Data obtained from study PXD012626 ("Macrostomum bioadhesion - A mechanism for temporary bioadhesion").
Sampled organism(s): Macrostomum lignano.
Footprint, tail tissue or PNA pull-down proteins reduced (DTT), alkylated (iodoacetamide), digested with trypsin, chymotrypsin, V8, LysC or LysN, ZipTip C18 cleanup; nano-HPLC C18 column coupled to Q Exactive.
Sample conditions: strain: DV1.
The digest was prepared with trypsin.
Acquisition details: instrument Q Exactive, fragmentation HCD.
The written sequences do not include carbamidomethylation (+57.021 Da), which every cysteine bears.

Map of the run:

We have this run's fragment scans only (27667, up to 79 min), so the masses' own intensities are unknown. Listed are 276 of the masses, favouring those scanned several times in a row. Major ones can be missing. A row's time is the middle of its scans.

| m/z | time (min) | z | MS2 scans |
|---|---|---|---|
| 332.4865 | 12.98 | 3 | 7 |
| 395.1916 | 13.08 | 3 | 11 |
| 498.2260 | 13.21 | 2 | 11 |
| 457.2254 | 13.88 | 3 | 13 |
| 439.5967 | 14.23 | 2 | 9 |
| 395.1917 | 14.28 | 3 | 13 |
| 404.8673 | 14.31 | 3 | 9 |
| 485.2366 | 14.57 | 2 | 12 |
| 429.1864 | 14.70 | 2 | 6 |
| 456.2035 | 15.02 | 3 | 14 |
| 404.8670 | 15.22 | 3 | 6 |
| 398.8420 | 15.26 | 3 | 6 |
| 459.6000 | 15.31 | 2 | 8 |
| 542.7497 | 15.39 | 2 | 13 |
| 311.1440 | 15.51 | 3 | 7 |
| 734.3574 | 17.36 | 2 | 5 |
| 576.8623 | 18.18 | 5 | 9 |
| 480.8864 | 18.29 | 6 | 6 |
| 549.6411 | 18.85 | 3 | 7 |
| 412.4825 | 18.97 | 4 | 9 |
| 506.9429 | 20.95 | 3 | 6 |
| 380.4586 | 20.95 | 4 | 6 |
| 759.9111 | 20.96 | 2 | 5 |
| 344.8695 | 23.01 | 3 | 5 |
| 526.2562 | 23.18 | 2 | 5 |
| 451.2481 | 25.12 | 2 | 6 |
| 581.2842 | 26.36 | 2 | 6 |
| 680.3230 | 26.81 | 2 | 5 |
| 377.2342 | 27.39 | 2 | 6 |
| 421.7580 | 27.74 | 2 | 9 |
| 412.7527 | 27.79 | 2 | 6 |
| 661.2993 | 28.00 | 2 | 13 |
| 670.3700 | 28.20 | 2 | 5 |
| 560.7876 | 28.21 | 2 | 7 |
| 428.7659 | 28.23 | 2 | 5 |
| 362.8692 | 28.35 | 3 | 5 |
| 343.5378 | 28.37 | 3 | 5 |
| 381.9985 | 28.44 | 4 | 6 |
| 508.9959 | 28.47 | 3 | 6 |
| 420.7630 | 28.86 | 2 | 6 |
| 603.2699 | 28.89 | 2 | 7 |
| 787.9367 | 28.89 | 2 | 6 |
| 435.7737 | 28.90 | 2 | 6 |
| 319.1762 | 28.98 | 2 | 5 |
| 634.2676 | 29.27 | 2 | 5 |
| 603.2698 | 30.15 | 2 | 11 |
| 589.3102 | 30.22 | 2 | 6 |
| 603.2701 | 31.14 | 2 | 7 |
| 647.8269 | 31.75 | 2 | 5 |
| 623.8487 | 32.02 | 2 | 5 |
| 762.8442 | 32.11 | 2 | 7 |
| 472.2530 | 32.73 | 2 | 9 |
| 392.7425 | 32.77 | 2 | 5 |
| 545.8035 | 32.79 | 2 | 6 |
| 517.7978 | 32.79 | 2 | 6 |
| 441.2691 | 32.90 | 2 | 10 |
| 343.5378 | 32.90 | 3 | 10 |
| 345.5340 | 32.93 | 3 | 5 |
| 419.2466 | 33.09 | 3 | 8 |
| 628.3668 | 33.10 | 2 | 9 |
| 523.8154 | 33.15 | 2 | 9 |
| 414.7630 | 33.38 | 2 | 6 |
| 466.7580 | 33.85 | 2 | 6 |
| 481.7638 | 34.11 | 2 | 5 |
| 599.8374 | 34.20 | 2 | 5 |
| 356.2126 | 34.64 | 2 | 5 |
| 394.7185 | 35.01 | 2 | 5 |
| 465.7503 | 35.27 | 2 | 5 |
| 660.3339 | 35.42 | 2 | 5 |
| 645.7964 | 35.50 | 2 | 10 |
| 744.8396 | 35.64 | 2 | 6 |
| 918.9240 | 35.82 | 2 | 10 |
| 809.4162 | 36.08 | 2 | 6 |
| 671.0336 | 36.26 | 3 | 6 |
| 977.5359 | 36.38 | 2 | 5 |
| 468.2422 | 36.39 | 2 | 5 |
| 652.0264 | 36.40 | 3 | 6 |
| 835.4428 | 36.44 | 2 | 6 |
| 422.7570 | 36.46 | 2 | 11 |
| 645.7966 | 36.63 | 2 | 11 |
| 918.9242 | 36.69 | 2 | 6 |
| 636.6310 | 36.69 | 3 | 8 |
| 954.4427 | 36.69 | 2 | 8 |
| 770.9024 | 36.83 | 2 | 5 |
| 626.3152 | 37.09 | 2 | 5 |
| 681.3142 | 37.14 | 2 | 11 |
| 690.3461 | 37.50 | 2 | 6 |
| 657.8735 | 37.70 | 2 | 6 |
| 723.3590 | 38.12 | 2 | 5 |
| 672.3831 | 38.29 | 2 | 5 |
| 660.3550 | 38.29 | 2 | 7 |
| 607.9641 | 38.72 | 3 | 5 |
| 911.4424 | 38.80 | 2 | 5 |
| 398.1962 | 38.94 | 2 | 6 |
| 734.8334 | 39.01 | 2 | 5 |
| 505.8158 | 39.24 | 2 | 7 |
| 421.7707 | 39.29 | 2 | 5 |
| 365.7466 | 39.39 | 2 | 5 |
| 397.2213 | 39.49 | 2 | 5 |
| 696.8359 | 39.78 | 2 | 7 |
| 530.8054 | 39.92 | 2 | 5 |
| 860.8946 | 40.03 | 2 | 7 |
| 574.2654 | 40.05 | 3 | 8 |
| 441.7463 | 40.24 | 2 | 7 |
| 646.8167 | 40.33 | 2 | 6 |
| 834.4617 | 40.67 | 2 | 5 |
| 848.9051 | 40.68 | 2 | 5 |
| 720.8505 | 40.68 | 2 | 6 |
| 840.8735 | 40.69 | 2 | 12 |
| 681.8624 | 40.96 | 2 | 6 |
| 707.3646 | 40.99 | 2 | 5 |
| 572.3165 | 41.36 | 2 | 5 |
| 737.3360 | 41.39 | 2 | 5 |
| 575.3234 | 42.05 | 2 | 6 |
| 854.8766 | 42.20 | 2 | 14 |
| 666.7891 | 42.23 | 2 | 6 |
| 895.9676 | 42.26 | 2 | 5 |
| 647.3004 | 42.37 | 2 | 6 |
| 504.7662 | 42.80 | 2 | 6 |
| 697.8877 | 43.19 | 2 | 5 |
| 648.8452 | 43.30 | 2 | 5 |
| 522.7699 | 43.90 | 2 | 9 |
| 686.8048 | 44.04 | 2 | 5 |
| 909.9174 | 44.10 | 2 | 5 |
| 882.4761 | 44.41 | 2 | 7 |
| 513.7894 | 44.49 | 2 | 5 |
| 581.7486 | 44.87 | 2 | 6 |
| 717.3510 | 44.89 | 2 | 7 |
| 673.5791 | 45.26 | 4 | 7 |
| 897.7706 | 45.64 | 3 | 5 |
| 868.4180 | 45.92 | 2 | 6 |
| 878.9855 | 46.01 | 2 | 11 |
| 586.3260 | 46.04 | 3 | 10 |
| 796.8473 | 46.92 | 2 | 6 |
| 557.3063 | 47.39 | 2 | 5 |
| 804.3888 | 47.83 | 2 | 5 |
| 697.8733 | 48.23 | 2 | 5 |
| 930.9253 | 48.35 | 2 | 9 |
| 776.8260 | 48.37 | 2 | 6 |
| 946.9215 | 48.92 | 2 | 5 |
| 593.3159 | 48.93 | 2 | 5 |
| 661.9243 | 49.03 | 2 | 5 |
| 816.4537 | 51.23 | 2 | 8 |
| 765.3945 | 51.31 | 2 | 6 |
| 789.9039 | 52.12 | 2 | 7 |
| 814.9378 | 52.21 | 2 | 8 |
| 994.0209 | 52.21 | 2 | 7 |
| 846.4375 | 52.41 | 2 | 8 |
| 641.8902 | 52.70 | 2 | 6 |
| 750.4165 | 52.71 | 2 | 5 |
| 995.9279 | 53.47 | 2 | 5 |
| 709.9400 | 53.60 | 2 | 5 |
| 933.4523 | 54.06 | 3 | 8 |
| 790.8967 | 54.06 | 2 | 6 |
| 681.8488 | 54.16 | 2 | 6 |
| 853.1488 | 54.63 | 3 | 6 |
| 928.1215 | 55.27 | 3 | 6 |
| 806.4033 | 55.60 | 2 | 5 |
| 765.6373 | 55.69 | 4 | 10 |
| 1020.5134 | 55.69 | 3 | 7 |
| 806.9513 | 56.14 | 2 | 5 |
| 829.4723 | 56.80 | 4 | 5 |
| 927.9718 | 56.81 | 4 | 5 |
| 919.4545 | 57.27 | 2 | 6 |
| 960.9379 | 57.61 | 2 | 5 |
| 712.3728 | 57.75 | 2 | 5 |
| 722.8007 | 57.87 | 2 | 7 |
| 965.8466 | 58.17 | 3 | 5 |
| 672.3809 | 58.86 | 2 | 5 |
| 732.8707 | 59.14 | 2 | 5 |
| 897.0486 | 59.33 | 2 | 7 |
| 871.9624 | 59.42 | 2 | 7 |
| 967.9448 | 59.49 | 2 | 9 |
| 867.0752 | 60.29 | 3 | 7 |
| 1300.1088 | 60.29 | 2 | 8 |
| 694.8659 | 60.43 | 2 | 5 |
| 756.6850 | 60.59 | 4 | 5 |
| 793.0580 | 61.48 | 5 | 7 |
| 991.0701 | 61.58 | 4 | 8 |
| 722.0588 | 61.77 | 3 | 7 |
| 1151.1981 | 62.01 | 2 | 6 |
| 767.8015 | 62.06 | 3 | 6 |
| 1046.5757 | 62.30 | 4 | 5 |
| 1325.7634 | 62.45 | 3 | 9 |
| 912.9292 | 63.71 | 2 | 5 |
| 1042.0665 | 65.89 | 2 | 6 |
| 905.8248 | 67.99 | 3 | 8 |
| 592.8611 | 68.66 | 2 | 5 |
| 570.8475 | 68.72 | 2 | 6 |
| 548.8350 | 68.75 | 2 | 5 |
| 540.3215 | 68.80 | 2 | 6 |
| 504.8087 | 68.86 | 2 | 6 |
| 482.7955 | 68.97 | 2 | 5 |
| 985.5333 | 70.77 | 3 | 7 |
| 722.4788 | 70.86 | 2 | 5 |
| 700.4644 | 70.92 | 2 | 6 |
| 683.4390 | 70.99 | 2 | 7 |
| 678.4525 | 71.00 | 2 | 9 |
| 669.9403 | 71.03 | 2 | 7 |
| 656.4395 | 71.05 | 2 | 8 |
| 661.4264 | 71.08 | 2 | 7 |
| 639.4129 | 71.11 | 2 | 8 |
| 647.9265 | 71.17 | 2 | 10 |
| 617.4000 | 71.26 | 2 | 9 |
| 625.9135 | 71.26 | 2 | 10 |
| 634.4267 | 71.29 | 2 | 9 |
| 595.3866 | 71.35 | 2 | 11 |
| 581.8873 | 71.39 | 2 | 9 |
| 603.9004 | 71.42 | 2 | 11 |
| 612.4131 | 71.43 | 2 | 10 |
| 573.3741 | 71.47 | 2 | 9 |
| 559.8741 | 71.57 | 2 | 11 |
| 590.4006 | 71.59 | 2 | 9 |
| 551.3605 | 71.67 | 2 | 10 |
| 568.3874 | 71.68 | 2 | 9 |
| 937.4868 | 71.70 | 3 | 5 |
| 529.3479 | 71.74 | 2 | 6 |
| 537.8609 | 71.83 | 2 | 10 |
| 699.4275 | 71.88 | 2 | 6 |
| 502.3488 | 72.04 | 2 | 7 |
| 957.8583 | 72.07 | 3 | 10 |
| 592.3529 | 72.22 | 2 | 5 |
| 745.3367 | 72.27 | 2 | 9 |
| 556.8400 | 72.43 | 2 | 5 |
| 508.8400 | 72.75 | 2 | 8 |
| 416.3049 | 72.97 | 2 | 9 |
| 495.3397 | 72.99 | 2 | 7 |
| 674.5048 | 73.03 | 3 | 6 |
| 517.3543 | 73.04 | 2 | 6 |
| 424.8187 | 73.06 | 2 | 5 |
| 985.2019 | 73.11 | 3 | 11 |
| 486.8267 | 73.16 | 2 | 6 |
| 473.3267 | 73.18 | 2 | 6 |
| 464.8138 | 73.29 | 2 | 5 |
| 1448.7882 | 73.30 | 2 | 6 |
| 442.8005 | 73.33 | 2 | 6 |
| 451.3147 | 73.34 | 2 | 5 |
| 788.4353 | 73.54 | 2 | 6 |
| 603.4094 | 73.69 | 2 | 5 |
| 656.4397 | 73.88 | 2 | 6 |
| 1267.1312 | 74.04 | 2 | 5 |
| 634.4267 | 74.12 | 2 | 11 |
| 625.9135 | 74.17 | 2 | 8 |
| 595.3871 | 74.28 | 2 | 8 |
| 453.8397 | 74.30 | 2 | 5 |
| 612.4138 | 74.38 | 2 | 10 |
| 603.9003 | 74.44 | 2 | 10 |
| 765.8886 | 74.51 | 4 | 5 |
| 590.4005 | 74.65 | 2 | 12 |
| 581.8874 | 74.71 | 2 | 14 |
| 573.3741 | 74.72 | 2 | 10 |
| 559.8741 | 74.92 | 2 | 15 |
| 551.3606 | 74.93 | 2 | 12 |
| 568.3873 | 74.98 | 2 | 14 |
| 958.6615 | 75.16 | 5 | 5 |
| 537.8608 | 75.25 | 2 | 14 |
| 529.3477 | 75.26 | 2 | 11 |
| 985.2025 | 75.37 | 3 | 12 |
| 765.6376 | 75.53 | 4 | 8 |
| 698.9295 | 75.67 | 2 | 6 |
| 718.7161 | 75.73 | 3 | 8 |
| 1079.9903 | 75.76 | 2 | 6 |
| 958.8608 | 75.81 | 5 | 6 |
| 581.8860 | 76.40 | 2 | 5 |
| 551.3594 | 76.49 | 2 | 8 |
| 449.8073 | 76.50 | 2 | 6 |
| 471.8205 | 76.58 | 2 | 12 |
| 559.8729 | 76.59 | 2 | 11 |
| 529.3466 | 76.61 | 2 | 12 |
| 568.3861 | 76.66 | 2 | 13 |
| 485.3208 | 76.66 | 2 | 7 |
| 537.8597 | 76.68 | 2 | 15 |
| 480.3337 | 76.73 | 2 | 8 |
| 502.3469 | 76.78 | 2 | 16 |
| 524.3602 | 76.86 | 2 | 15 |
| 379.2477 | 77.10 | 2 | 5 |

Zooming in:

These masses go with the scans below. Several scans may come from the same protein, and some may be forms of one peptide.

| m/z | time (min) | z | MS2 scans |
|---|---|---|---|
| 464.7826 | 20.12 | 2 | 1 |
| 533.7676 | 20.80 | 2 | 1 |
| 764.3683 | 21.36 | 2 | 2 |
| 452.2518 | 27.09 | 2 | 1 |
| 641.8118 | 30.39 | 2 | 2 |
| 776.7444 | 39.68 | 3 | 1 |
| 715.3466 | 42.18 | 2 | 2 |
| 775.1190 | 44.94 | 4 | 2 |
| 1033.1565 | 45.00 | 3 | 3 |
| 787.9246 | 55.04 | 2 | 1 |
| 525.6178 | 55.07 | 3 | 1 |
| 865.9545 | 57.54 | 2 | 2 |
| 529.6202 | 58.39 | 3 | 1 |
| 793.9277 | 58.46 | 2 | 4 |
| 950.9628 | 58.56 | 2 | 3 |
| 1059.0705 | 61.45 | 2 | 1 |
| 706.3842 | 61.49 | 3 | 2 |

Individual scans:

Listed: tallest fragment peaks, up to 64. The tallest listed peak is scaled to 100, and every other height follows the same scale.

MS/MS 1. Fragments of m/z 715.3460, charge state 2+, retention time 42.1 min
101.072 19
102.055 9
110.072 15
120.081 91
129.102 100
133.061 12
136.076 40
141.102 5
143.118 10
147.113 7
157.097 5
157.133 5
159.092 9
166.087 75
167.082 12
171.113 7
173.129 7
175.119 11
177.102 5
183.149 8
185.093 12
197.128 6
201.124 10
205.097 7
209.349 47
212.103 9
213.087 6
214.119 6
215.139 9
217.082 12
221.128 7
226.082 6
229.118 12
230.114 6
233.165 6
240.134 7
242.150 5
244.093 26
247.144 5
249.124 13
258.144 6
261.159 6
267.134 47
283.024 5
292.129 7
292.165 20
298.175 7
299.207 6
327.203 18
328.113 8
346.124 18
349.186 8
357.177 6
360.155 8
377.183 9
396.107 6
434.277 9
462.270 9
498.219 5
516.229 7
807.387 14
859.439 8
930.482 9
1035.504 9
Best hit: YKGISEELDQTF
Chance of being right: 0.99
Ion assignments: y1 at 166.087, y2 at 267.134, b2 at 292.165, b3 at 349.186, b4 at 462.270, b7 at 807.387, b9 at 1035.504, y2-H2O at 249.124, y3-H2O at 377.183, a4 at 434.277, int(GIS-H2O) at 240.134, int(GIS) at 258.144, int(KGI) at 299.207, int(SEE-H2O) at 328.113, int(SEE) at 346.124, int(LDQ) at 357.177, immonium Q at 101.072, immonium E at 102.055, immonium F at 120.081, immonium Y at 136.076

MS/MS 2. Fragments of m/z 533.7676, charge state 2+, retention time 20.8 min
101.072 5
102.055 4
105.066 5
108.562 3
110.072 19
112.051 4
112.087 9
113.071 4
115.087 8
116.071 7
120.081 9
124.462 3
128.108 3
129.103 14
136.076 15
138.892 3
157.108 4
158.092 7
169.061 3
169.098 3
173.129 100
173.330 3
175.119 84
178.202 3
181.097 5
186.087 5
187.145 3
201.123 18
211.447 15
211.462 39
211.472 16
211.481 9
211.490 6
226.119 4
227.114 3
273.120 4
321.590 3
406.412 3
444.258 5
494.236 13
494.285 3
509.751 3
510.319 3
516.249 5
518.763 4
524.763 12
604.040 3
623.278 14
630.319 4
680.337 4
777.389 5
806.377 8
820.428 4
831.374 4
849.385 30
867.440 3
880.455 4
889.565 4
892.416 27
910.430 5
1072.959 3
Best hit: SISREGFDR
Chance of being right: 0.90
Ion assignments: y1 at 175.119, y4 at 494.236, y5 at 623.278, b2 at 201.123, b4 at 444.258, b6 at 630.319, b7 at 777.389, b8 at 892.416, y1-H2O at 157.108, y1-NH3 at 158.092, y2-NH3 at 273.120, y7-NH3 at 849.385, a2 at 173.129, p-H2O^2+ at 524.763, immonium E at 102.055, immonium R-NH3 at 112.087, immonium F at 120.081

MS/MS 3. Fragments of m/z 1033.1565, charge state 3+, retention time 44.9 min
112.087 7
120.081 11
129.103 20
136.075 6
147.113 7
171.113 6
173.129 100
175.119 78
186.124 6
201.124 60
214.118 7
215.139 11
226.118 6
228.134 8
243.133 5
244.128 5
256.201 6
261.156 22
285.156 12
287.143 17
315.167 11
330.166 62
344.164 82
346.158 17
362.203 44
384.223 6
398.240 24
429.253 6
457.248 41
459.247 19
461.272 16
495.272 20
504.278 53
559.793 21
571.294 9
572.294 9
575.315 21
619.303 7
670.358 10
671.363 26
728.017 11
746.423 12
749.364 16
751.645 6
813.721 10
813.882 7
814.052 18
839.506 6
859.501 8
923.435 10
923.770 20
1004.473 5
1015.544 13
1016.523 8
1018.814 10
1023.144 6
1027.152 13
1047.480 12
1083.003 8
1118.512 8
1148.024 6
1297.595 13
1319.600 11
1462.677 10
Best hit: SLEISEQEAAQREESYEETIRDLSER
Chance of being right: 0.90
Ion assignments: y1 at 175.119, y4 at 504.278, y5 at 619.303, y8^2+ at 495.272, y9^2+ at 559.793, y12^2+ at 749.364, y13^2+ at 813.882, y23^3+ at 923.435, b2 at 201.124, b3 at 330.166, b22^2+ at 1297.595, y4-NH3^2+ at 244.128, y17-NH3^2+ at 1047.480, y18-NH3^2+ at 1083.003, y22-NH3^2+ at 1319.600, a2 at 173.129, p-H2O^3+ at 1027.152, int(TI) at 215.139, int(LE) at 243.133, immonium R-NH3 at 112.087, immonium Y at 136.075, y23^3+ 13C at 923.770

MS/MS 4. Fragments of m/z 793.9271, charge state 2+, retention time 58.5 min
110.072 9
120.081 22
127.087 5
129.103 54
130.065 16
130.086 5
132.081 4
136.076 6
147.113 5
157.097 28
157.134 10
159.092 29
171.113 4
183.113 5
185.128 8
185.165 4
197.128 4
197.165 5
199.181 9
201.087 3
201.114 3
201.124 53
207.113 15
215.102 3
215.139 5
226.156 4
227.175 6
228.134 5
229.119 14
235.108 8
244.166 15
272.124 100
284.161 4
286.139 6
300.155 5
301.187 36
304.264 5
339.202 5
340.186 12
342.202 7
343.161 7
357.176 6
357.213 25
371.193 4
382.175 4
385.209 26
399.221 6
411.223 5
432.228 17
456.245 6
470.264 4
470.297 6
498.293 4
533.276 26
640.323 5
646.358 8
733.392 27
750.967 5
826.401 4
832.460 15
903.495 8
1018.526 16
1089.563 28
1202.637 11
Best hit: GVDILADAVSITMGPK
Chance of being right: 0.99
Ion assignments: y1 at 147.113, y2 at 244.166, y3 at 301.187, y4 at 432.228, y5 at 533.276, y6 at 646.358, y7 at 733.392, y8 at 832.460, y9 at 903.495, y10 at 1018.526, y11 at 1089.563, y12 at 1202.637, b2 at 157.097, b3 at 272.124, b4 at 385.209, b5 at 498.293, y1-NH3 at 130.086, y2-H2O at 226.156, y3-NH3 at 284.161, a2 at 129.103, a4 at 357.213, a5 at 470.297, int(LA-CO) at 157.134, int(AV) at 171.113, int(SI-H2O) at 183.113, int(LA) at 185.128, int(IT-H2O) at 197.128, int(IL-CO) at 199.181, int(SI) at 201.124, int(VD) at 215.102, int(IT) at 215.139, int(IL) at 227.175, int(DI) at 229.119, int(DAV) at 286.139, int(LAD) at 300.155, int(DIL) at 342.202, int(ADAV) at 357.176, int(LADA) at 371.193

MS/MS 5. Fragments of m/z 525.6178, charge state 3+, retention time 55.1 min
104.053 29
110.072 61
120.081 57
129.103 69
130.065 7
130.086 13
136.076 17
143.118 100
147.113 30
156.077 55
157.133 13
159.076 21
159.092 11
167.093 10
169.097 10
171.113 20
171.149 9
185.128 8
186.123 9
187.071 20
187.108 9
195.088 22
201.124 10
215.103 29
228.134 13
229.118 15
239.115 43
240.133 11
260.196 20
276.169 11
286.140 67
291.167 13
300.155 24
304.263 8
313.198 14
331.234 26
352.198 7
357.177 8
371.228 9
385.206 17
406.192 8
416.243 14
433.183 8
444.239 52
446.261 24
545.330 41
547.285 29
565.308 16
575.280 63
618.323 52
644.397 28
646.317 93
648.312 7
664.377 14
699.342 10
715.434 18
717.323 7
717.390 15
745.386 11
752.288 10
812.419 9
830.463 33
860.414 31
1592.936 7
Best hit: RGVMMAVDAVVDALK
Chance of being right: 0.99
Ion assignments: y1 at 147.113, y2 at 260.196, y3 at 331.234, y4 at 446.261, y5 at 545.330, y6 at 644.397, y7 at 715.434, y8 at 830.463, b3 at 313.198, b4 at 444.239, b5 at 575.280, b6 at 646.317, b7 at 745.386, b8 at 860.414, y1-H2O at 129.103, y1-NH3 at 130.086, a4 at 416.243, a5 at 547.285, a6 at 618.323, a7 at 717.390, int(AVD) at 286.140, int(DAL) at 300.155, int(AVDA) at 357.177, int(VDAV) at 385.206, immonium M at 104.053

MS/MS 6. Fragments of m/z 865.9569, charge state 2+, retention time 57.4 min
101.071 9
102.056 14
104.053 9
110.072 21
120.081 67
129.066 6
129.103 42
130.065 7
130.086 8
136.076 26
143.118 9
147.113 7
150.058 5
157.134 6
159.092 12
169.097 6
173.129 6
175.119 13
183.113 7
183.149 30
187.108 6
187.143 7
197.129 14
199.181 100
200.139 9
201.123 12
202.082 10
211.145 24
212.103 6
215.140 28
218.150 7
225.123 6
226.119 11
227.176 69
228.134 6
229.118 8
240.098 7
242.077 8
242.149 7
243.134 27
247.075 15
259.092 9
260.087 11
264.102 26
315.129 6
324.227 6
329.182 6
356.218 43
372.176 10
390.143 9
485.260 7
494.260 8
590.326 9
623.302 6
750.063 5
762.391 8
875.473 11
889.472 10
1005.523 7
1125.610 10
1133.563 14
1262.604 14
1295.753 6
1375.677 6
Best hit: ILELEEELRVVGSNM
Chance of being right: 0.99
Ion assignments: y1 at 150.058, y2 at 264.102, y7 at 762.391, y8 at 875.473, y10 at 1133.563, y11 at 1262.604, y12 at 1375.677, b2 at 227.176, b3 at 356.218, b9 at 1125.610, y2-NH3 at 247.075, y4-H2O at 390.143, a2 at 199.181, int(ELE) at 372.176, int(LELE) at 485.260, immonium E at 102.056, immonium M at 104.053

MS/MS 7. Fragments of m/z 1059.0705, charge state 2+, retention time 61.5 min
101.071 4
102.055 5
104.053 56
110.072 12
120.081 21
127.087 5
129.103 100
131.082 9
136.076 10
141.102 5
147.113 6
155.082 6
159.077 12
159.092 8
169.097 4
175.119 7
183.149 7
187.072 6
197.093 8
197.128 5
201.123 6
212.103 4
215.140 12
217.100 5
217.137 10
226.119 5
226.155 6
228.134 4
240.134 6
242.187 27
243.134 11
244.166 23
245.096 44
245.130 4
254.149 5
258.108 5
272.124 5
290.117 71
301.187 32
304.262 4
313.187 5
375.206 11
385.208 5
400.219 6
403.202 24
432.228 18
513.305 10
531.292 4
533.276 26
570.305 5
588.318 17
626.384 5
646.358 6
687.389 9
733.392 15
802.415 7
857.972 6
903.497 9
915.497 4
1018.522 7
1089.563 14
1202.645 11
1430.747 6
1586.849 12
Relative to scan 4, this peptide measures about 530.29 Da heavier. The peaks in common include scan 4's y4, y5, y6, y7, y9, y10, y11 and y12. Shifted by that mass: scan 4's b2 to 687.389 (b7 here), b3 to 802.415 (b8 here), b4 to 915.497 (b9 here).
Best hit: SAMLKGVDILADAVSITMGPK
Chance of being right: 0.99
Ion assignments: y1 at 147.113, y2 at 244.166, y3 at 301.187, y4 at 432.228, y5 at 533.276, y6 at 646.358, y7 at 733.392, y9 at 903.497, y10 at 1018.522, y11 at 1089.563, y12 at 1202.645, y14 at 1430.747, y16 at 1586.849, y17^2+ at 857.972, b2 at 159.077, b3 at 290.117, b4 at 403.202, b5 at 531.292, b6 at 588.318, b7 at 687.389, b8 at 802.415, b9 at 915.497, y1-H2O at 129.103, y2-H2O at 226.155, b6-H2O at 570.305, a2 at 131.082, a4 at 375.206, int(GP-CO) at 127.087, int(GP) at 155.082, int(AD) at 187.072, int(IT-H2O) at 197.128, int(SI) at 201.123, int(IT) at 215.140, int(ML-CO) at 217.137, int(LK) at 242.187, int(ML) at 245.130, int(ADA) at 258.108, int(GVD) at 272.124, int(GVDI) at 385.208, int(KGVD) at 400.219, immonium M at 104.053

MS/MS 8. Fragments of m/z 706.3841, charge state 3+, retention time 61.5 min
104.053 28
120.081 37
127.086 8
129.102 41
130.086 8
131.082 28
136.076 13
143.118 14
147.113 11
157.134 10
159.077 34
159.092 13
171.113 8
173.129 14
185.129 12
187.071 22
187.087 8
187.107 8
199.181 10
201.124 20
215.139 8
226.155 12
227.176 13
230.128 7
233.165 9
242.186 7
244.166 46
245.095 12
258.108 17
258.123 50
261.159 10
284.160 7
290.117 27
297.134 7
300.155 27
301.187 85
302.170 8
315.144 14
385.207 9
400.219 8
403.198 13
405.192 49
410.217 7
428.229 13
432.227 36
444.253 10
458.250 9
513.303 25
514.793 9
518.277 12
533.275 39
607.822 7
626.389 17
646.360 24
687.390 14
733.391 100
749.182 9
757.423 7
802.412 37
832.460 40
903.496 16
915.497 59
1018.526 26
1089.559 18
Same neutral mass as scan 7, in a different charge state and at about the same time. Recurring here: that scan's y3, y4, y5, y6, y7, y9, y10 and y11.
Best hit: SAMLKGVDILADAVSITMGPK
Chance of being right: 0.99
Ion assignments: y1 at 147.113, y2 at 244.166, y3 at 301.187, y4 at 432.227, y5 at 533.275, y6 at 646.360, y7 at 733.391, y8 at 832.460, y9 at 903.496, y10 at 1018.526, y11 at 1089.559, b2 at 159.077, b3 at 290.117, b4 at 403.198, b7 at 687.390, b8 at 802.412, b9 at 915.497, b9^2+ at 458.250, b10^2+ at 514.793, b12^2+ at 607.822, y1-H2O at 129.102, y1-NH3 at 130.086, y2-H2O at 226.155, y3-NH3 at 284.160, a2 at 131.082, int(AV-CO) at 143.118, int(LA-CO) at 157.134, int(AV) at 171.113, int(SI-CO) at 173.129, int(LA) at 185.129, int(AD) at 187.071, int(VS) at 187.107, int(IL-CO) at 199.181, int(SI) at 201.124, int(IT) at 215.139, int(IL) at 227.176, int(LK) at 242.186, int(ADA) at 258.108, int(LAD) at 300.155, int(SIT) at 302.170, int(GVDI) at 385.207, int(KGVD) at 400.219, immonium M at 104.053

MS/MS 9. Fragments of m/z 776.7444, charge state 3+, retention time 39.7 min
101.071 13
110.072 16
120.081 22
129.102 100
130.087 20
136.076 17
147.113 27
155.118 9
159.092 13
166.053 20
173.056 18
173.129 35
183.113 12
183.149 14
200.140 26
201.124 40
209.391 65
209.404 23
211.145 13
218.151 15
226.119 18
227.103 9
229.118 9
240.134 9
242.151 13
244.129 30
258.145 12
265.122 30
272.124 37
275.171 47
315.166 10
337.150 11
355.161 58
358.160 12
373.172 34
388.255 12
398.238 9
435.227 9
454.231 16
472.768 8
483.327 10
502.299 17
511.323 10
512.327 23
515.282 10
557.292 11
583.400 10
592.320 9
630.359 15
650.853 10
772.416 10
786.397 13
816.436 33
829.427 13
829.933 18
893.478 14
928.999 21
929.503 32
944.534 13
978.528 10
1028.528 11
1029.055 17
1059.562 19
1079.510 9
Best hit: DGVTVAKDIELQDKWQNIGAK
Chance of being right: 0.99
Ion assignments: y1 at 147.113, y2 at 218.151, y3 at 275.171, y4 at 388.255, y5 at 502.299, y6 at 630.359, y7 at 816.436, y8 at 944.534, y8^2+ at 472.768, y9 at 1059.562, y11^2+ at 650.853, y14^2+ at 829.427, y15^2+ at 893.478, y16^2+ at 928.999, y17^2+ at 978.528, y18^2+ at 1029.055, b2 at 173.056, b3 at 272.124, b4 at 373.172, b8 at 786.397, b10 at 1028.528, y1-H2O at 129.102, y1-NH3 at 130.087, y2-H2O at 200.140, y2-NH3 at 201.124, y3-NH3 at 258.145, b4-H2O at 355.161, b5-H2O at 454.231, a3 at 244.129, int(DI) at 229.118, int(LQ) at 242.151, int(AKD) at 315.166, int(DIE) at 358.160, immonium Q at 101.071, immonium W at 159.092, y14^2+ 13C at 829.933, y16^2+ 13C at 929.503

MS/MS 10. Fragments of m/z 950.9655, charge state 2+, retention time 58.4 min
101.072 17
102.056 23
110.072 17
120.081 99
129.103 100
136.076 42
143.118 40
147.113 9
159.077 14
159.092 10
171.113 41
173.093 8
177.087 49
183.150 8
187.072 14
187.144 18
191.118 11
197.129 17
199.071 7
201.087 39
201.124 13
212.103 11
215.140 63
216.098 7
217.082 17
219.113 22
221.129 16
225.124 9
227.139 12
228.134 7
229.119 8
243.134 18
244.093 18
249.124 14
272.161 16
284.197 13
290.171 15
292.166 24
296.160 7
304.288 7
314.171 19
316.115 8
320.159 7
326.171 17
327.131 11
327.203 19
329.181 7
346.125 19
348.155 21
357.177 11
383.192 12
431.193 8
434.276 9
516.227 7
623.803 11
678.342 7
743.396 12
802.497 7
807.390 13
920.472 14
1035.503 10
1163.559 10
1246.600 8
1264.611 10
Relative to scan 1, the neutral mass is about 471.24 Da heavier. The peaks in common include that scan's b2, b7 and b9.
Best hit: YKGISEELDQTFAELTG
Chance of being right: 0.99
Ion assignments: y2 at 177.087, y3 at 290.171, b2 at 292.166, b6 at 678.342, b7 at 807.390, b8 at 920.472, b9 at 1035.503, b10 at 1163.559, b11 at 1264.611, y2-H2O at 159.077, y3-H2O at 272.161, b11-H2O at 1246.600, b11-H2O^2+ at 623.803, int(AEL-H2O) at 296.160, int(AEL) at 314.171, int(TFA) at 320.159, int(SEE) at 346.125, int(FAE) at 348.155, int(LDQ) at 357.177, immonium Q at 101.072, immonium E at 102.056, immonium F at 120.081, immonium Y at 136.076

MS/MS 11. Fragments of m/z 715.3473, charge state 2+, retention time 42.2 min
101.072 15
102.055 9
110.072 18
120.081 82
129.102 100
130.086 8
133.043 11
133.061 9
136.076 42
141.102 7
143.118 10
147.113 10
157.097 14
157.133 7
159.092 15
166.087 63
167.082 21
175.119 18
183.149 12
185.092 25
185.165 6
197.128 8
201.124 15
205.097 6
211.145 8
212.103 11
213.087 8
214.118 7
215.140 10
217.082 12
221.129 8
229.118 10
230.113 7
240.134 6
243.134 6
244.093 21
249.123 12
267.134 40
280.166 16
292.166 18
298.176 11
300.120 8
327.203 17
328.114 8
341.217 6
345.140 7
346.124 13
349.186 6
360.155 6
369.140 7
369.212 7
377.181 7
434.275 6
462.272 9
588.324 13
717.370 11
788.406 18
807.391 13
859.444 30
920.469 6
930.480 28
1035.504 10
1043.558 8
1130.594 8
The same precursor as scan 1 and at about the same time. Recurring here: scan 1's b2, b3, b4, b7, b9, y1 and y2.
Best hit: YKGISEELDQTF
Chance of being right: 0.99
Ion assignments: y1 at 166.087, y2 at 267.134, b2 at 292.166, b3 at 349.186, b4 at 462.272, b7 at 807.391, b8 at 920.469, b9 at 1035.504, y2-H2O at 249.123, y3-H2O at 377.181, a4 at 434.275, int(SEE-H2O) at 328.114, int(DQT) at 345.140, int(SEE) at 346.124, immonium Q at 101.072, immonium E at 102.055, immonium F at 120.081, immonium Y at 136.076

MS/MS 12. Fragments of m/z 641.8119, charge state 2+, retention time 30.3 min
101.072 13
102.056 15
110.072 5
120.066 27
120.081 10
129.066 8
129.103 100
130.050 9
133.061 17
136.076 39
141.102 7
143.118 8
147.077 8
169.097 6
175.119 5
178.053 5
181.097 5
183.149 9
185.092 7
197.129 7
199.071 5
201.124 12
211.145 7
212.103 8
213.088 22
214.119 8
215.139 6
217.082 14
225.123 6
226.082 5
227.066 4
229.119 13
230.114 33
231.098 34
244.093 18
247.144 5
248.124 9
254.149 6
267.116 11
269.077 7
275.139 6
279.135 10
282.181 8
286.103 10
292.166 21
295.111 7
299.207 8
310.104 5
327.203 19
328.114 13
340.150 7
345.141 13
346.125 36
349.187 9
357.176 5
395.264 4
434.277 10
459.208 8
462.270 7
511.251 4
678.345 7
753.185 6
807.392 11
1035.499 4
Relative to scan 1, this peptide measures about 147.07 Da lighter. Recurring here: that scan's b2, b3, b4, b7 and b9. Moved by the same mass: that scan's y2 to 120.066 (y1 here).
Best hit: YKGISEELDQT
Chance of being right: 0.99
Ion assignments: y1 at 120.066, y2 at 248.124, b2 at 292.166, b3 at 349.187, b4 at 462.270, b6 at 678.345, b7 at 807.392, b9 at 1035.499, y1-H2O at 102.056, y2-H2O at 230.114, y2-NH3 at 231.098, y3-H2O at 345.141, y3-NH3 at 346.125, y4-NH3 at 459.208, b2-NH3 at 275.139, a4 at 434.277, int(KGI) at 299.207, int(LDQ) at 357.176, immonium Q at 101.072, immonium Y at 136.076

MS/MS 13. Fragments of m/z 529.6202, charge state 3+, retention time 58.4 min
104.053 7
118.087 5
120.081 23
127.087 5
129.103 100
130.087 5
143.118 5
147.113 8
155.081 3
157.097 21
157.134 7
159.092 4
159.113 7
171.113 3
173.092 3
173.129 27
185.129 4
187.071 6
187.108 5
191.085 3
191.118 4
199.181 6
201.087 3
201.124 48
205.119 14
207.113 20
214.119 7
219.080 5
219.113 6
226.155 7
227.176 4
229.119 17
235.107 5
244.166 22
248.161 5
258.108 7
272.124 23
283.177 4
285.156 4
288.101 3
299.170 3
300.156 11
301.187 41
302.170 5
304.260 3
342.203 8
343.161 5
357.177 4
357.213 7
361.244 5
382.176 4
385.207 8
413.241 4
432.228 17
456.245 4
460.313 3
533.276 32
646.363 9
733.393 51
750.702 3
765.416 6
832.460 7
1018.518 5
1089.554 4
Same neutral mass as scan 4, at another charge and at about the same time. Recurring here: that scan's y3, y4, y5, y6, y7, y8, y10 and y11.
Best hit: GVDILADAVSITMGPK
Chance of being right: 0.99
Ion assignments: y1 at 147.113, y2 at 244.166, y3 at 301.187, y4 at 432.228, y5 at 533.276, y6 at 646.363, y7 at 733.393, y8 at 832.460, y10 at 1018.518, y11 at 1089.554, y15^2+ at 765.416, b2 at 157.097, b3 at 272.124, b4 at 385.207, y1-NH3 at 130.087, y2-H2O at 226.155, y3-H2O at 283.177, a2 at 129.103, a4 at 357.213, int(GP-CO) at 127.087, int(AV-CO) at 143.118, int(GP) at 155.081, int(LA-CO) at 157.134, int(VS-CO) at 159.113, int(AV) at 171.113, int(SI-CO) at 173.129, int(LA) at 185.129, int(AD) at 187.071, int(VS) at 187.108, int(IL-CO) at 199.181, int(SI) at 201.124, int(IL) at 227.176, int(DI) at 229.119, int(ADA) at 258.108, int(LAD) at 300.156, int(SIT) at 302.170, int(DIL) at 342.203, int(ADAV) at 357.177, int(DILA) at 413.241, immonium M at 104.053

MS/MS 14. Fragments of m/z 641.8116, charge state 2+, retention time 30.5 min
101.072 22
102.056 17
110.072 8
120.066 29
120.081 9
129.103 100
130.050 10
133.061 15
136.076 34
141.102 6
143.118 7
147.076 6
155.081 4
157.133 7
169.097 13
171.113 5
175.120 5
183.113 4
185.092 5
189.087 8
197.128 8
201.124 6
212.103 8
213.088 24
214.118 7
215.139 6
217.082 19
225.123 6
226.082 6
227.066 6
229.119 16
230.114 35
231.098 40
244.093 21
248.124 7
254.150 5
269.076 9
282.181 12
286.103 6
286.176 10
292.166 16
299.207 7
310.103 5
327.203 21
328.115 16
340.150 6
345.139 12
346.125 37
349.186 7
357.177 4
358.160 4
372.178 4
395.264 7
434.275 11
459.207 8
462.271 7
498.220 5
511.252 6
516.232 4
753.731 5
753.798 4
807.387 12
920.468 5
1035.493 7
The same precursor as scan 12 and at about the same time. Recurring here: scan 12's b2, b3, b4, b7, b9, y1 and y2.
Best hit: YKGISEELDQT
Chance of being right: 0.99
Ion assignments: y1 at 120.066, y2 at 248.124, b2 at 292.166, b3 at 349.186, b4 at 462.271, b7 at 807.387, b8 at 920.468, b9 at 1035.493, y1-H2O at 102.056, y2-H2O at 230.114, y2-NH3 at 231.098, y3-H2O at 345.139, y3-NH3 at 346.125, y4-NH3 at 459.207, a4 at 434.275, int(KGI) at 299.207, int(ELD-H2O) at 340.150, int(LDQ) at 357.177, int(ELD) at 358.160, int(EEL) at 372.178, immonium Q at 101.072, immonium Y at 136.076

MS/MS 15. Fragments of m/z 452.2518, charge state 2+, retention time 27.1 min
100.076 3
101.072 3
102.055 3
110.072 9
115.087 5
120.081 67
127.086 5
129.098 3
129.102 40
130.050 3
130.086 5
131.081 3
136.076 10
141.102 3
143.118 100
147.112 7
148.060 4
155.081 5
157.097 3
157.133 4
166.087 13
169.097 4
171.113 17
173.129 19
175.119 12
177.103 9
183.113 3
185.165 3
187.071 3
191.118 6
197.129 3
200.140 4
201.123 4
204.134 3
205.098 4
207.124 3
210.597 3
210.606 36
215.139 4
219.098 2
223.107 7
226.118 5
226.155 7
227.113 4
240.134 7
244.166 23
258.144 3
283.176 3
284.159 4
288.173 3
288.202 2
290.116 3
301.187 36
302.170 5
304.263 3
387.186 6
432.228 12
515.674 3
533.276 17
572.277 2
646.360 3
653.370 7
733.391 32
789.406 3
Compared with scan 13, the neutral mass is about 683.35 Da lighter. Shared peaks include scan 13's y1, y2, y3, y4, y5, y6 and y7.
Best hit: AVSITMGPK
Chance of being right: 0.99
Ion assignments: y1 at 147.112, y2 at 244.166, y3 at 301.187, y4 at 432.228, y5 at 533.276, y6 at 646.360, y7 at 733.391, b2 at 171.113, b3 at 258.144, y1-H2O at 129.102, y1-NH3 at 130.086, y2-H2O at 226.155, y3-H2O at 283.176, y3-NH3 at 284.159, b3-H2O at 240.134, a2 at 143.118, int(GP-CO) at 127.086, int(GP) at 155.081, int(SI-CO) at 173.129, int(SI-H2O) at 183.113, int(IT-H2O) at 197.129, int(SI) at 201.123, int(IT) at 215.139, int(TMG) at 290.116, int(SIT) at 302.170

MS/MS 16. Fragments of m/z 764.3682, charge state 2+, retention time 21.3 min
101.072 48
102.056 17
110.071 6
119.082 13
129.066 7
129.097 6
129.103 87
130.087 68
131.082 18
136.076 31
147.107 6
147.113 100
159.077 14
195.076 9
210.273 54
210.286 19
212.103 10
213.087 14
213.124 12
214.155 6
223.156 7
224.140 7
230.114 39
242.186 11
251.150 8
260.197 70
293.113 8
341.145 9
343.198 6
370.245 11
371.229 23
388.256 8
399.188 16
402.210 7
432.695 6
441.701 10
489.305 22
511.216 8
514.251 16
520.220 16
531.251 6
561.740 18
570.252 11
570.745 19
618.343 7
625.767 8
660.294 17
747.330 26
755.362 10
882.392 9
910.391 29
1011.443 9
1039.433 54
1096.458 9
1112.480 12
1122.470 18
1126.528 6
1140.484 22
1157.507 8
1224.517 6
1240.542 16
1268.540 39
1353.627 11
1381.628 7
Best hit: SASREESYETQIK
Chance of being right: 0.99
Ion assignments: y1 at 147.113, y2 at 260.197, y3 at 388.256, y4 at 489.305, y5 at 618.343, y9 at 1126.528, b2 at 159.077, b4 at 402.210, b5 at 531.251, b6 at 660.294, b7 at 747.330, b8 at 910.391, b9 at 1039.433, b9^2+ at 520.220, b10 at 1140.484, b10^2+ at 570.745, b11 at 1268.540, b12 at 1381.628, y1-H2O at 129.103, y1-NH3 at 130.087, y2-H2O at 242.186, y3-H2O at 370.245, y3-NH3 at 371.229, b9-H2O^2+ at 511.216, b10-H2O at 1122.470, b10-H2O^2+ at 561.740, b11-H2O^2+ at 625.767, a2 at 131.082, a8 at 882.392, a9 at 1011.443, a10 at 1112.480, a11 at 1240.542, a12 at 1353.627, p-H2O^2+ at 755.362, int(TQ-H2O) at 212.103, int(TQ) at 230.114, int(YE) at 293.113, int(TQI) at 343.198, immonium Q at 101.072, immonium E at 102.056, immonium Y at 136.076

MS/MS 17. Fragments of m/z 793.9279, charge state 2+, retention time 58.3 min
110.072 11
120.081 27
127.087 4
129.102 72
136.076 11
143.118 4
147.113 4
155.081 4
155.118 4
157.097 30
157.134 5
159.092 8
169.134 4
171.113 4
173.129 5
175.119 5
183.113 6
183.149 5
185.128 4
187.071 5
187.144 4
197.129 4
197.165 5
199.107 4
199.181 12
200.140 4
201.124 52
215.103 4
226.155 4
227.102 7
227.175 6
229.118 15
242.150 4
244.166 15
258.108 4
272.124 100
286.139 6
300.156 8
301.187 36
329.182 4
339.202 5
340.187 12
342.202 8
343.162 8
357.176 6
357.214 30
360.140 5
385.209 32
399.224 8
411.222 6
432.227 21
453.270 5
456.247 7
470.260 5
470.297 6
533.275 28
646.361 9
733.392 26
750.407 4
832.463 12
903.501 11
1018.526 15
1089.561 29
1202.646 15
The same precursor as scan 4 and at about the same time. The peaks in common include scan 4's y5, y6, y7, y8, y9, y10, y11 and y12.
Best hit: GVDILADAVSITMGPK
Chance of being right: 0.99
Ion assignments: y1 at 147.113, y2 at 244.166, y3 at 301.187, y4 at 432.227, y5 at 533.275, y6 at 646.361, y7 at 733.392, y8 at 832.463, y9 at 903.501, y10 at 1018.526, y11 at 1089.561, y12 at 1202.646, b2 at 157.097, b3 at 272.124, b4 at 385.209, y2-H2O at 226.155, a2 at 129.102, a4 at 357.214, int(GP-CO) at 127.087, int(AV-CO) at 143.118, int(GP) at 155.081, int(LA-CO) at 157.134, int(AV) at 171.113, int(SI-CO) at 173.129, int(SI-H2O) at 183.113, int(LA) at 185.128, int(AD) at 187.071, int(IL-CO) at 199.181, int(SI) at 201.124, int(VD) at 215.103, int(IL) at 227.175, int(DI) at 229.118, int(ADA) at 258.108, int(DAV) at 286.139, int(LAD) at 300.156, int(DIL) at 342.202, int(ADAV) at 357.176

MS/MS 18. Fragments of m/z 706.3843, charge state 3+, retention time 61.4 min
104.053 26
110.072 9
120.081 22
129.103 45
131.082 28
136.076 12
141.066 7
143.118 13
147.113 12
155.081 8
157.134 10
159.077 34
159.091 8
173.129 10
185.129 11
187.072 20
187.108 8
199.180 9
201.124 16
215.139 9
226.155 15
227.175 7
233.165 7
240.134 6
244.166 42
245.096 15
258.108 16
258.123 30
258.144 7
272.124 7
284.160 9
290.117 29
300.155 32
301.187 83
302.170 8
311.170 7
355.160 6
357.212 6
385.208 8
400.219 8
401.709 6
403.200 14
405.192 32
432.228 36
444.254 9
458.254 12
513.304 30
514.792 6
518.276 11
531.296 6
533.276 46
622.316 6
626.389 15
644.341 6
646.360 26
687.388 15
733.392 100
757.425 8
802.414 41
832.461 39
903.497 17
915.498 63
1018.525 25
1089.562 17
The same precursor as scan 8 and at about the same time. The peaks in common include scan 8's y4, y5, y6, y7, y8, y9, y10 and y11.
Best hit: SAMLKGVDILADAVSITMGPK
Chance of being right: 0.99
Ion assignments: y1 at 147.113, y2 at 244.166, y3 at 301.187, y4 at 432.228, y5 at 533.276, y6 at 646.360, y7 at 733.392, y8 at 832.461, y9 at 903.497, y10 at 1018.525, y11 at 1089.562, b2 at 159.077, b3 at 290.117, b4 at 403.200, b5 at 531.296, b7 at 687.388, b8 at 802.414, b8^2+ at 401.709, b9 at 915.498, b9^2+ at 458.254, b10^2+ at 514.792, y1-H2O at 129.103, y2-H2O at 226.155, y3-NH3 at 284.160, b2-H2O at 141.066, a2 at 131.082, int(GP) at 155.081, int(LA-CO) at 157.134, int(SI-CO) at 173.129, int(LA) at 185.129, int(AD) at 187.072, int(VS) at 187.108, int(IL-CO) at 199.180, int(SI) at 201.124, int(IT) at 215.139, int(IL) at 227.175, int(AVS-H2O) at 240.134, int(ADA) at 258.108, int(AVS) at 258.144, int(GVD) at 272.124, int(LAD) at 300.155, int(SIT) at 302.170, int(GVDI) at 385.208, int(KGVD) at 400.219, immonium M at 104.053

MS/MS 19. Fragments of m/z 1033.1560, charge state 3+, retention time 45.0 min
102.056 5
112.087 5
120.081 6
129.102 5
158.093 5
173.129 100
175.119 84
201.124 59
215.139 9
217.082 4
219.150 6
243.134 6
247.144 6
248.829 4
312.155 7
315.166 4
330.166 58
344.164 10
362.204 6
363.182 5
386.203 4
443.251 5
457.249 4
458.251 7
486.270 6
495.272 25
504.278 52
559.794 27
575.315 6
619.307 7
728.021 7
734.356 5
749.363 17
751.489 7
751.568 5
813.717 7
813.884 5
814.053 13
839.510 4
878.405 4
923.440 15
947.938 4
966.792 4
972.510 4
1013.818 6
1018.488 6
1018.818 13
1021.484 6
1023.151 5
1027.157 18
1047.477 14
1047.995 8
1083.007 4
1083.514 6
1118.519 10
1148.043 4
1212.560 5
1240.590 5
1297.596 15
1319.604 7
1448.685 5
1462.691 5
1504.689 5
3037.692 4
Same precursor as scan 3 and at about the same time. The peaks in common include that scan's y1, y4, y5, y8^2+, y9^2+, y12^2+, y13^2+ and y23^3+.
Best hit: SLEISEQEAAQREESYEETIRDLSER
Chance of being right: 0.90
Ion assignments: y1 at 175.119, y4 at 504.278, y5 at 619.307, y8^2+ at 495.272, y9^2+ at 559.794, y12^2+ at 749.363, y13^2+ at 813.884, y14^2+ at 878.405, y23^3+ at 923.440, b2 at 201.124, b3 at 330.166, b4 at 443.251, b22^2+ at 1297.596, y1-NH3 at 158.093, y4-H2O at 486.270, y8-NH3 at 972.510, y15-NH3^2+ at 947.938, y18-NH3^2+ at 1083.007, y22-NH3^2+ at 1319.604, b3-H2O at 312.155, a2 at 173.129, p-H2O^3+ at 1027.157, int(TI) at 215.139, int(SE) at 217.082, int(LE) at 243.134, immonium E at 102.056, immonium R-NH3 at 112.087, y18-NH3^2+ 13C at 1083.514

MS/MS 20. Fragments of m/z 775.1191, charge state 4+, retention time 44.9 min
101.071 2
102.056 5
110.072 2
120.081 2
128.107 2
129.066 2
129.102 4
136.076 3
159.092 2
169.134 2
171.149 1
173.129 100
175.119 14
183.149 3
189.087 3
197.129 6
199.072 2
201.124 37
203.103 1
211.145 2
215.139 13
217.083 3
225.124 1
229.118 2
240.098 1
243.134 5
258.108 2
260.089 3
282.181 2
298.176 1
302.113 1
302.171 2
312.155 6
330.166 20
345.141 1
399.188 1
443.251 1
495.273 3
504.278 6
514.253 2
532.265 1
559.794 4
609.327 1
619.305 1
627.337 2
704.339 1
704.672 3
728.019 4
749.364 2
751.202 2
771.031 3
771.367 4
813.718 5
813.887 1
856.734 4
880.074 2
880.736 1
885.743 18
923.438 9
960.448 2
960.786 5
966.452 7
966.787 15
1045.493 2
The same neutral mass as scan 3, at another charge and at about the same time. Recurring here: scan 3's y1, y4, y5, y8^2+, y9^2+, y12^2+, y13^2+ and y23^3+.
Best hit: SLEISEQEAAQREESYEETIRDLSER
Chance of being right: 0.99
Ion assignments: y1 at 175.119, y4 at 504.278, y5 at 619.305, y8^2+ at 495.273, y9^2+ at 559.794, y12^2+ at 749.364, y13^2+ at 813.887, y17^3+ at 704.339, y18^3+ at 728.019, y19^3+ at 771.031, y20^3+ at 813.718, y21^3+ at 856.734, y22^3+ at 885.743, y23^3+ at 923.438, y24^3+ at 966.452, b2 at 201.124, b3 at 330.166, b4 at 443.251, b3-H2O at 312.155, a2 at 173.129, a3 at 302.171, int(SE-CO) at 189.087, int(TI-H2O) at 197.129, int(SE-H2O) at 199.072, int(TI) at 215.139, int(SE) at 217.083, int(LE-H2O) at 225.124, int(DL) at 229.118, int(EQ-H2O) at 240.098, int(LE) at 243.134, int(EQ) at 258.108, int(SEQ) at 345.141, immonium Q at 101.071, immonium E at 102.056, immonium Y at 136.076, y17^3+ 13C at 704.672, y19^3+ 13C at 771.367, y24^3+ 13C at 966.787

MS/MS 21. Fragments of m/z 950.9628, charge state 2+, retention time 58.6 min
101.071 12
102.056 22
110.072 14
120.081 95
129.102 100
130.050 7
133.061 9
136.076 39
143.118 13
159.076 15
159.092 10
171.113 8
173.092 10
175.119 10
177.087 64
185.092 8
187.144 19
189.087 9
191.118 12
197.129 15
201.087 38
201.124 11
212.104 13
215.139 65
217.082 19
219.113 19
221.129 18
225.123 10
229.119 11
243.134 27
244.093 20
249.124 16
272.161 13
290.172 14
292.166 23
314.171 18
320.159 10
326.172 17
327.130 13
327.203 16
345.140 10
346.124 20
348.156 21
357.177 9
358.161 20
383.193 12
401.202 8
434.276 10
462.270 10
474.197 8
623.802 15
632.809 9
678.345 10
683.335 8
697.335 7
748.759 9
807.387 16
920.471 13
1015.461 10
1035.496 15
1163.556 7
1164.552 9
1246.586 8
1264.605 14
Same precursor as scan 10 and at about the same time. Recurring here: scan 10's b6, b7, b8, b9, b10, b11, y2 and y3.
Best hit: YKGISEELDQTFAELTG
Chance of being right: 0.99
Ion assignments: y2 at 177.087, y3 at 290.172, b2 at 292.166, b4 at 462.270, b6 at 678.345, b7 at 807.387, b8 at 920.471, b9 at 1035.496, b10 at 1163.556, b11 at 1264.605, b11^2+ at 632.809, y2-H2O at 159.076, y3-H2O at 272.161, y4-H2O at 401.202, b11-H2O at 1246.586, b11-H2O^2+ at 623.802, b12-H2O^2+ at 697.335, a4 at 434.276, int(AEL) at 314.171, int(TFA) at 320.159, int(DQT-H2O) at 327.130, int(DQT) at 345.140, int(SEE) at 346.124, int(FAE) at 348.156, int(LDQ) at 357.177, int(ELD) at 358.161, immonium Q at 101.071, immonium E at 102.056, immonium F at 120.081, immonium Y at 136.076, b10 13C at 1164.552

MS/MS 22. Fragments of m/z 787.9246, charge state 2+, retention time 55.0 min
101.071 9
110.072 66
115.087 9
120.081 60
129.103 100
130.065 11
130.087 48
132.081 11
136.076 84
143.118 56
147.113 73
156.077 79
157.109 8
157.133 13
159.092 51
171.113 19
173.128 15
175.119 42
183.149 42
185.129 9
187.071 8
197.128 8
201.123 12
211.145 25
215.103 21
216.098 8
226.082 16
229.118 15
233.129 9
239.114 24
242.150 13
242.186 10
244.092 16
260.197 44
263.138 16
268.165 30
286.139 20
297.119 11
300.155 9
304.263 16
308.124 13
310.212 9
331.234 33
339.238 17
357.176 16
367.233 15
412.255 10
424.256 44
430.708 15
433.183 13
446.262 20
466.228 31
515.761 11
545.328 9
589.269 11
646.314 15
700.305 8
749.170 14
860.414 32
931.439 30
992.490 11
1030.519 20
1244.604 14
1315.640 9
Same neutral mass as scan 5, at another charge and at about the same time. Recurring here: that scan's b6, b8, y1, y2, y3, y4 and y5.
Best hit: RGVMMAVDAVVDALK
Chance of being right: 0.99
Ion assignments: y1 at 147.113, y2 at 260.197, y3 at 331.234, y4 at 446.262, y5 at 545.328, b6 at 646.314, b8 at 860.414, b8^2+ at 430.708, b9 at 931.439, b9^2+ at 466.228, b10 at 1030.519, b10^2+ at 515.761, b12 at 1244.604, b13 at 1315.640, y1-H2O at 129.103, y1-NH3 at 130.087, y2-H2O at 242.186, int(AVD) at 286.139, int(DAL) at 300.155, int(AVDA) at 357.176

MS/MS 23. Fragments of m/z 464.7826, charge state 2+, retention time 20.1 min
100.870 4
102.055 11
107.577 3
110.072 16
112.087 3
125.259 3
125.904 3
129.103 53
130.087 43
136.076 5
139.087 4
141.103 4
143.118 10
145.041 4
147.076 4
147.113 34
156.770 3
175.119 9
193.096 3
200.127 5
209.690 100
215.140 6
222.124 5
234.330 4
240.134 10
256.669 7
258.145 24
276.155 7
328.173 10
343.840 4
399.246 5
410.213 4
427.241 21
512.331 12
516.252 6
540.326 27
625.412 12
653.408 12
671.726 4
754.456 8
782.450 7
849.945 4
Best hit: GRNVILEK
Chance of being right: 0.99
Ion assignments: y1 at 147.113, y2 at 276.155, b3 at 328.173, b4 at 427.241, b5 at 540.326, b6 at 653.408, b7 at 782.450, y1-H2O at 129.103, y1-NH3 at 130.087, y2-H2O at 258.145, b4-NH3 at 410.213, a4 at 399.246, a5 at 512.331, a6 at 625.412, a7 at 754.456, immonium E at 102.055, immonium R-NH3 at 112.087

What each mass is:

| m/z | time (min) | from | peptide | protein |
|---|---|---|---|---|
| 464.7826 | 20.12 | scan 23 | GRNVILEK | Heat shock protein 60 (A0A1I8JF38) |
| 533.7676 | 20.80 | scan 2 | SISREGFDR | Heat shock protein 60 (A0A1I8JF38) |
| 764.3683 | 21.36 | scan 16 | SASREESYETQIK | Tropomyosin (A0A1I8HY95) |
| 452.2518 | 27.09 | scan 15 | AVSITMGPK | Heat shock protein 60 (A0A1I8JF38) |
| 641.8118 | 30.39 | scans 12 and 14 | YKGISEELDQT | Tropomyosin (A0A1I8HY95) |
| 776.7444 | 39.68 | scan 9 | DGVTVAKDIELQDKWQNIGAK | Heat shock protein 60 (A0A1I8JF38) |
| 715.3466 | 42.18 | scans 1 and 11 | YKGISEELDQTF | Tropomyosin (A0A1I8HY95) |
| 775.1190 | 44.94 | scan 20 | SLEISEQEAAQREESYEETIRDLSER | Tropomyosin (A0A1I8HY95) |
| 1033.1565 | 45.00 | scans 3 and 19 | SLEISEQEAAQREESYEETIRDLSER | Tropomyosin (A0A1I8HY95) |
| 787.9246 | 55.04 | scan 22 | RGVMMAVDAVVDALK | Heat shock protein 60 (A0A1I8JF38) |
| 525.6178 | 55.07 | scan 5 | RGVMMAVDAVVDALK | Heat shock protein 60 (A0A1I8JF38) |
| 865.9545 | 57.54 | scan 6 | ILELEEELRVVGSNM | Tropomyosin (A0A1I8HY95) |
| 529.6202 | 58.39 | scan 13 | GVDILADAVSITMGPK | Heat shock protein 60 (A0A1I8JF38) |
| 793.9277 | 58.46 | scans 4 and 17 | GVDILADAVSITMGPK | Heat shock protein 60 (A0A1I8JF38) |
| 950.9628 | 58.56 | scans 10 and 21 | YKGISEELDQTFAELTG | Tropomyosin (A0A1I8HY95) |
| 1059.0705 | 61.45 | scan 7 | SAMLKGVDILADAVSITMGPK | Heat shock protein 60 (A0A1I8JF38) |
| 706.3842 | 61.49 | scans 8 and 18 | SAMLKGVDILADAVSITMGPK | Heat shock protein 60 (A0A1I8JF38) |

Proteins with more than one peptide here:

- Scans 1, 3, 6, 10, 11, 12, 14, 16, 19, 20 and 21: 6 peptides of Tropomyosin (A0A1I8HY95). These scans cover residues 226-240, 242-267, 271-283 and 377-393 of its 394 residues.
- Scans 2, 4, 5, 7, 8, 9, 13, 15, 17, 18, 22 and 23: 7 peptides of Heat shock protein 60 (A0A1I8JF38). These scans cover residues 41-69, 79-99, 125-133 and 145-159 of its 584 residues.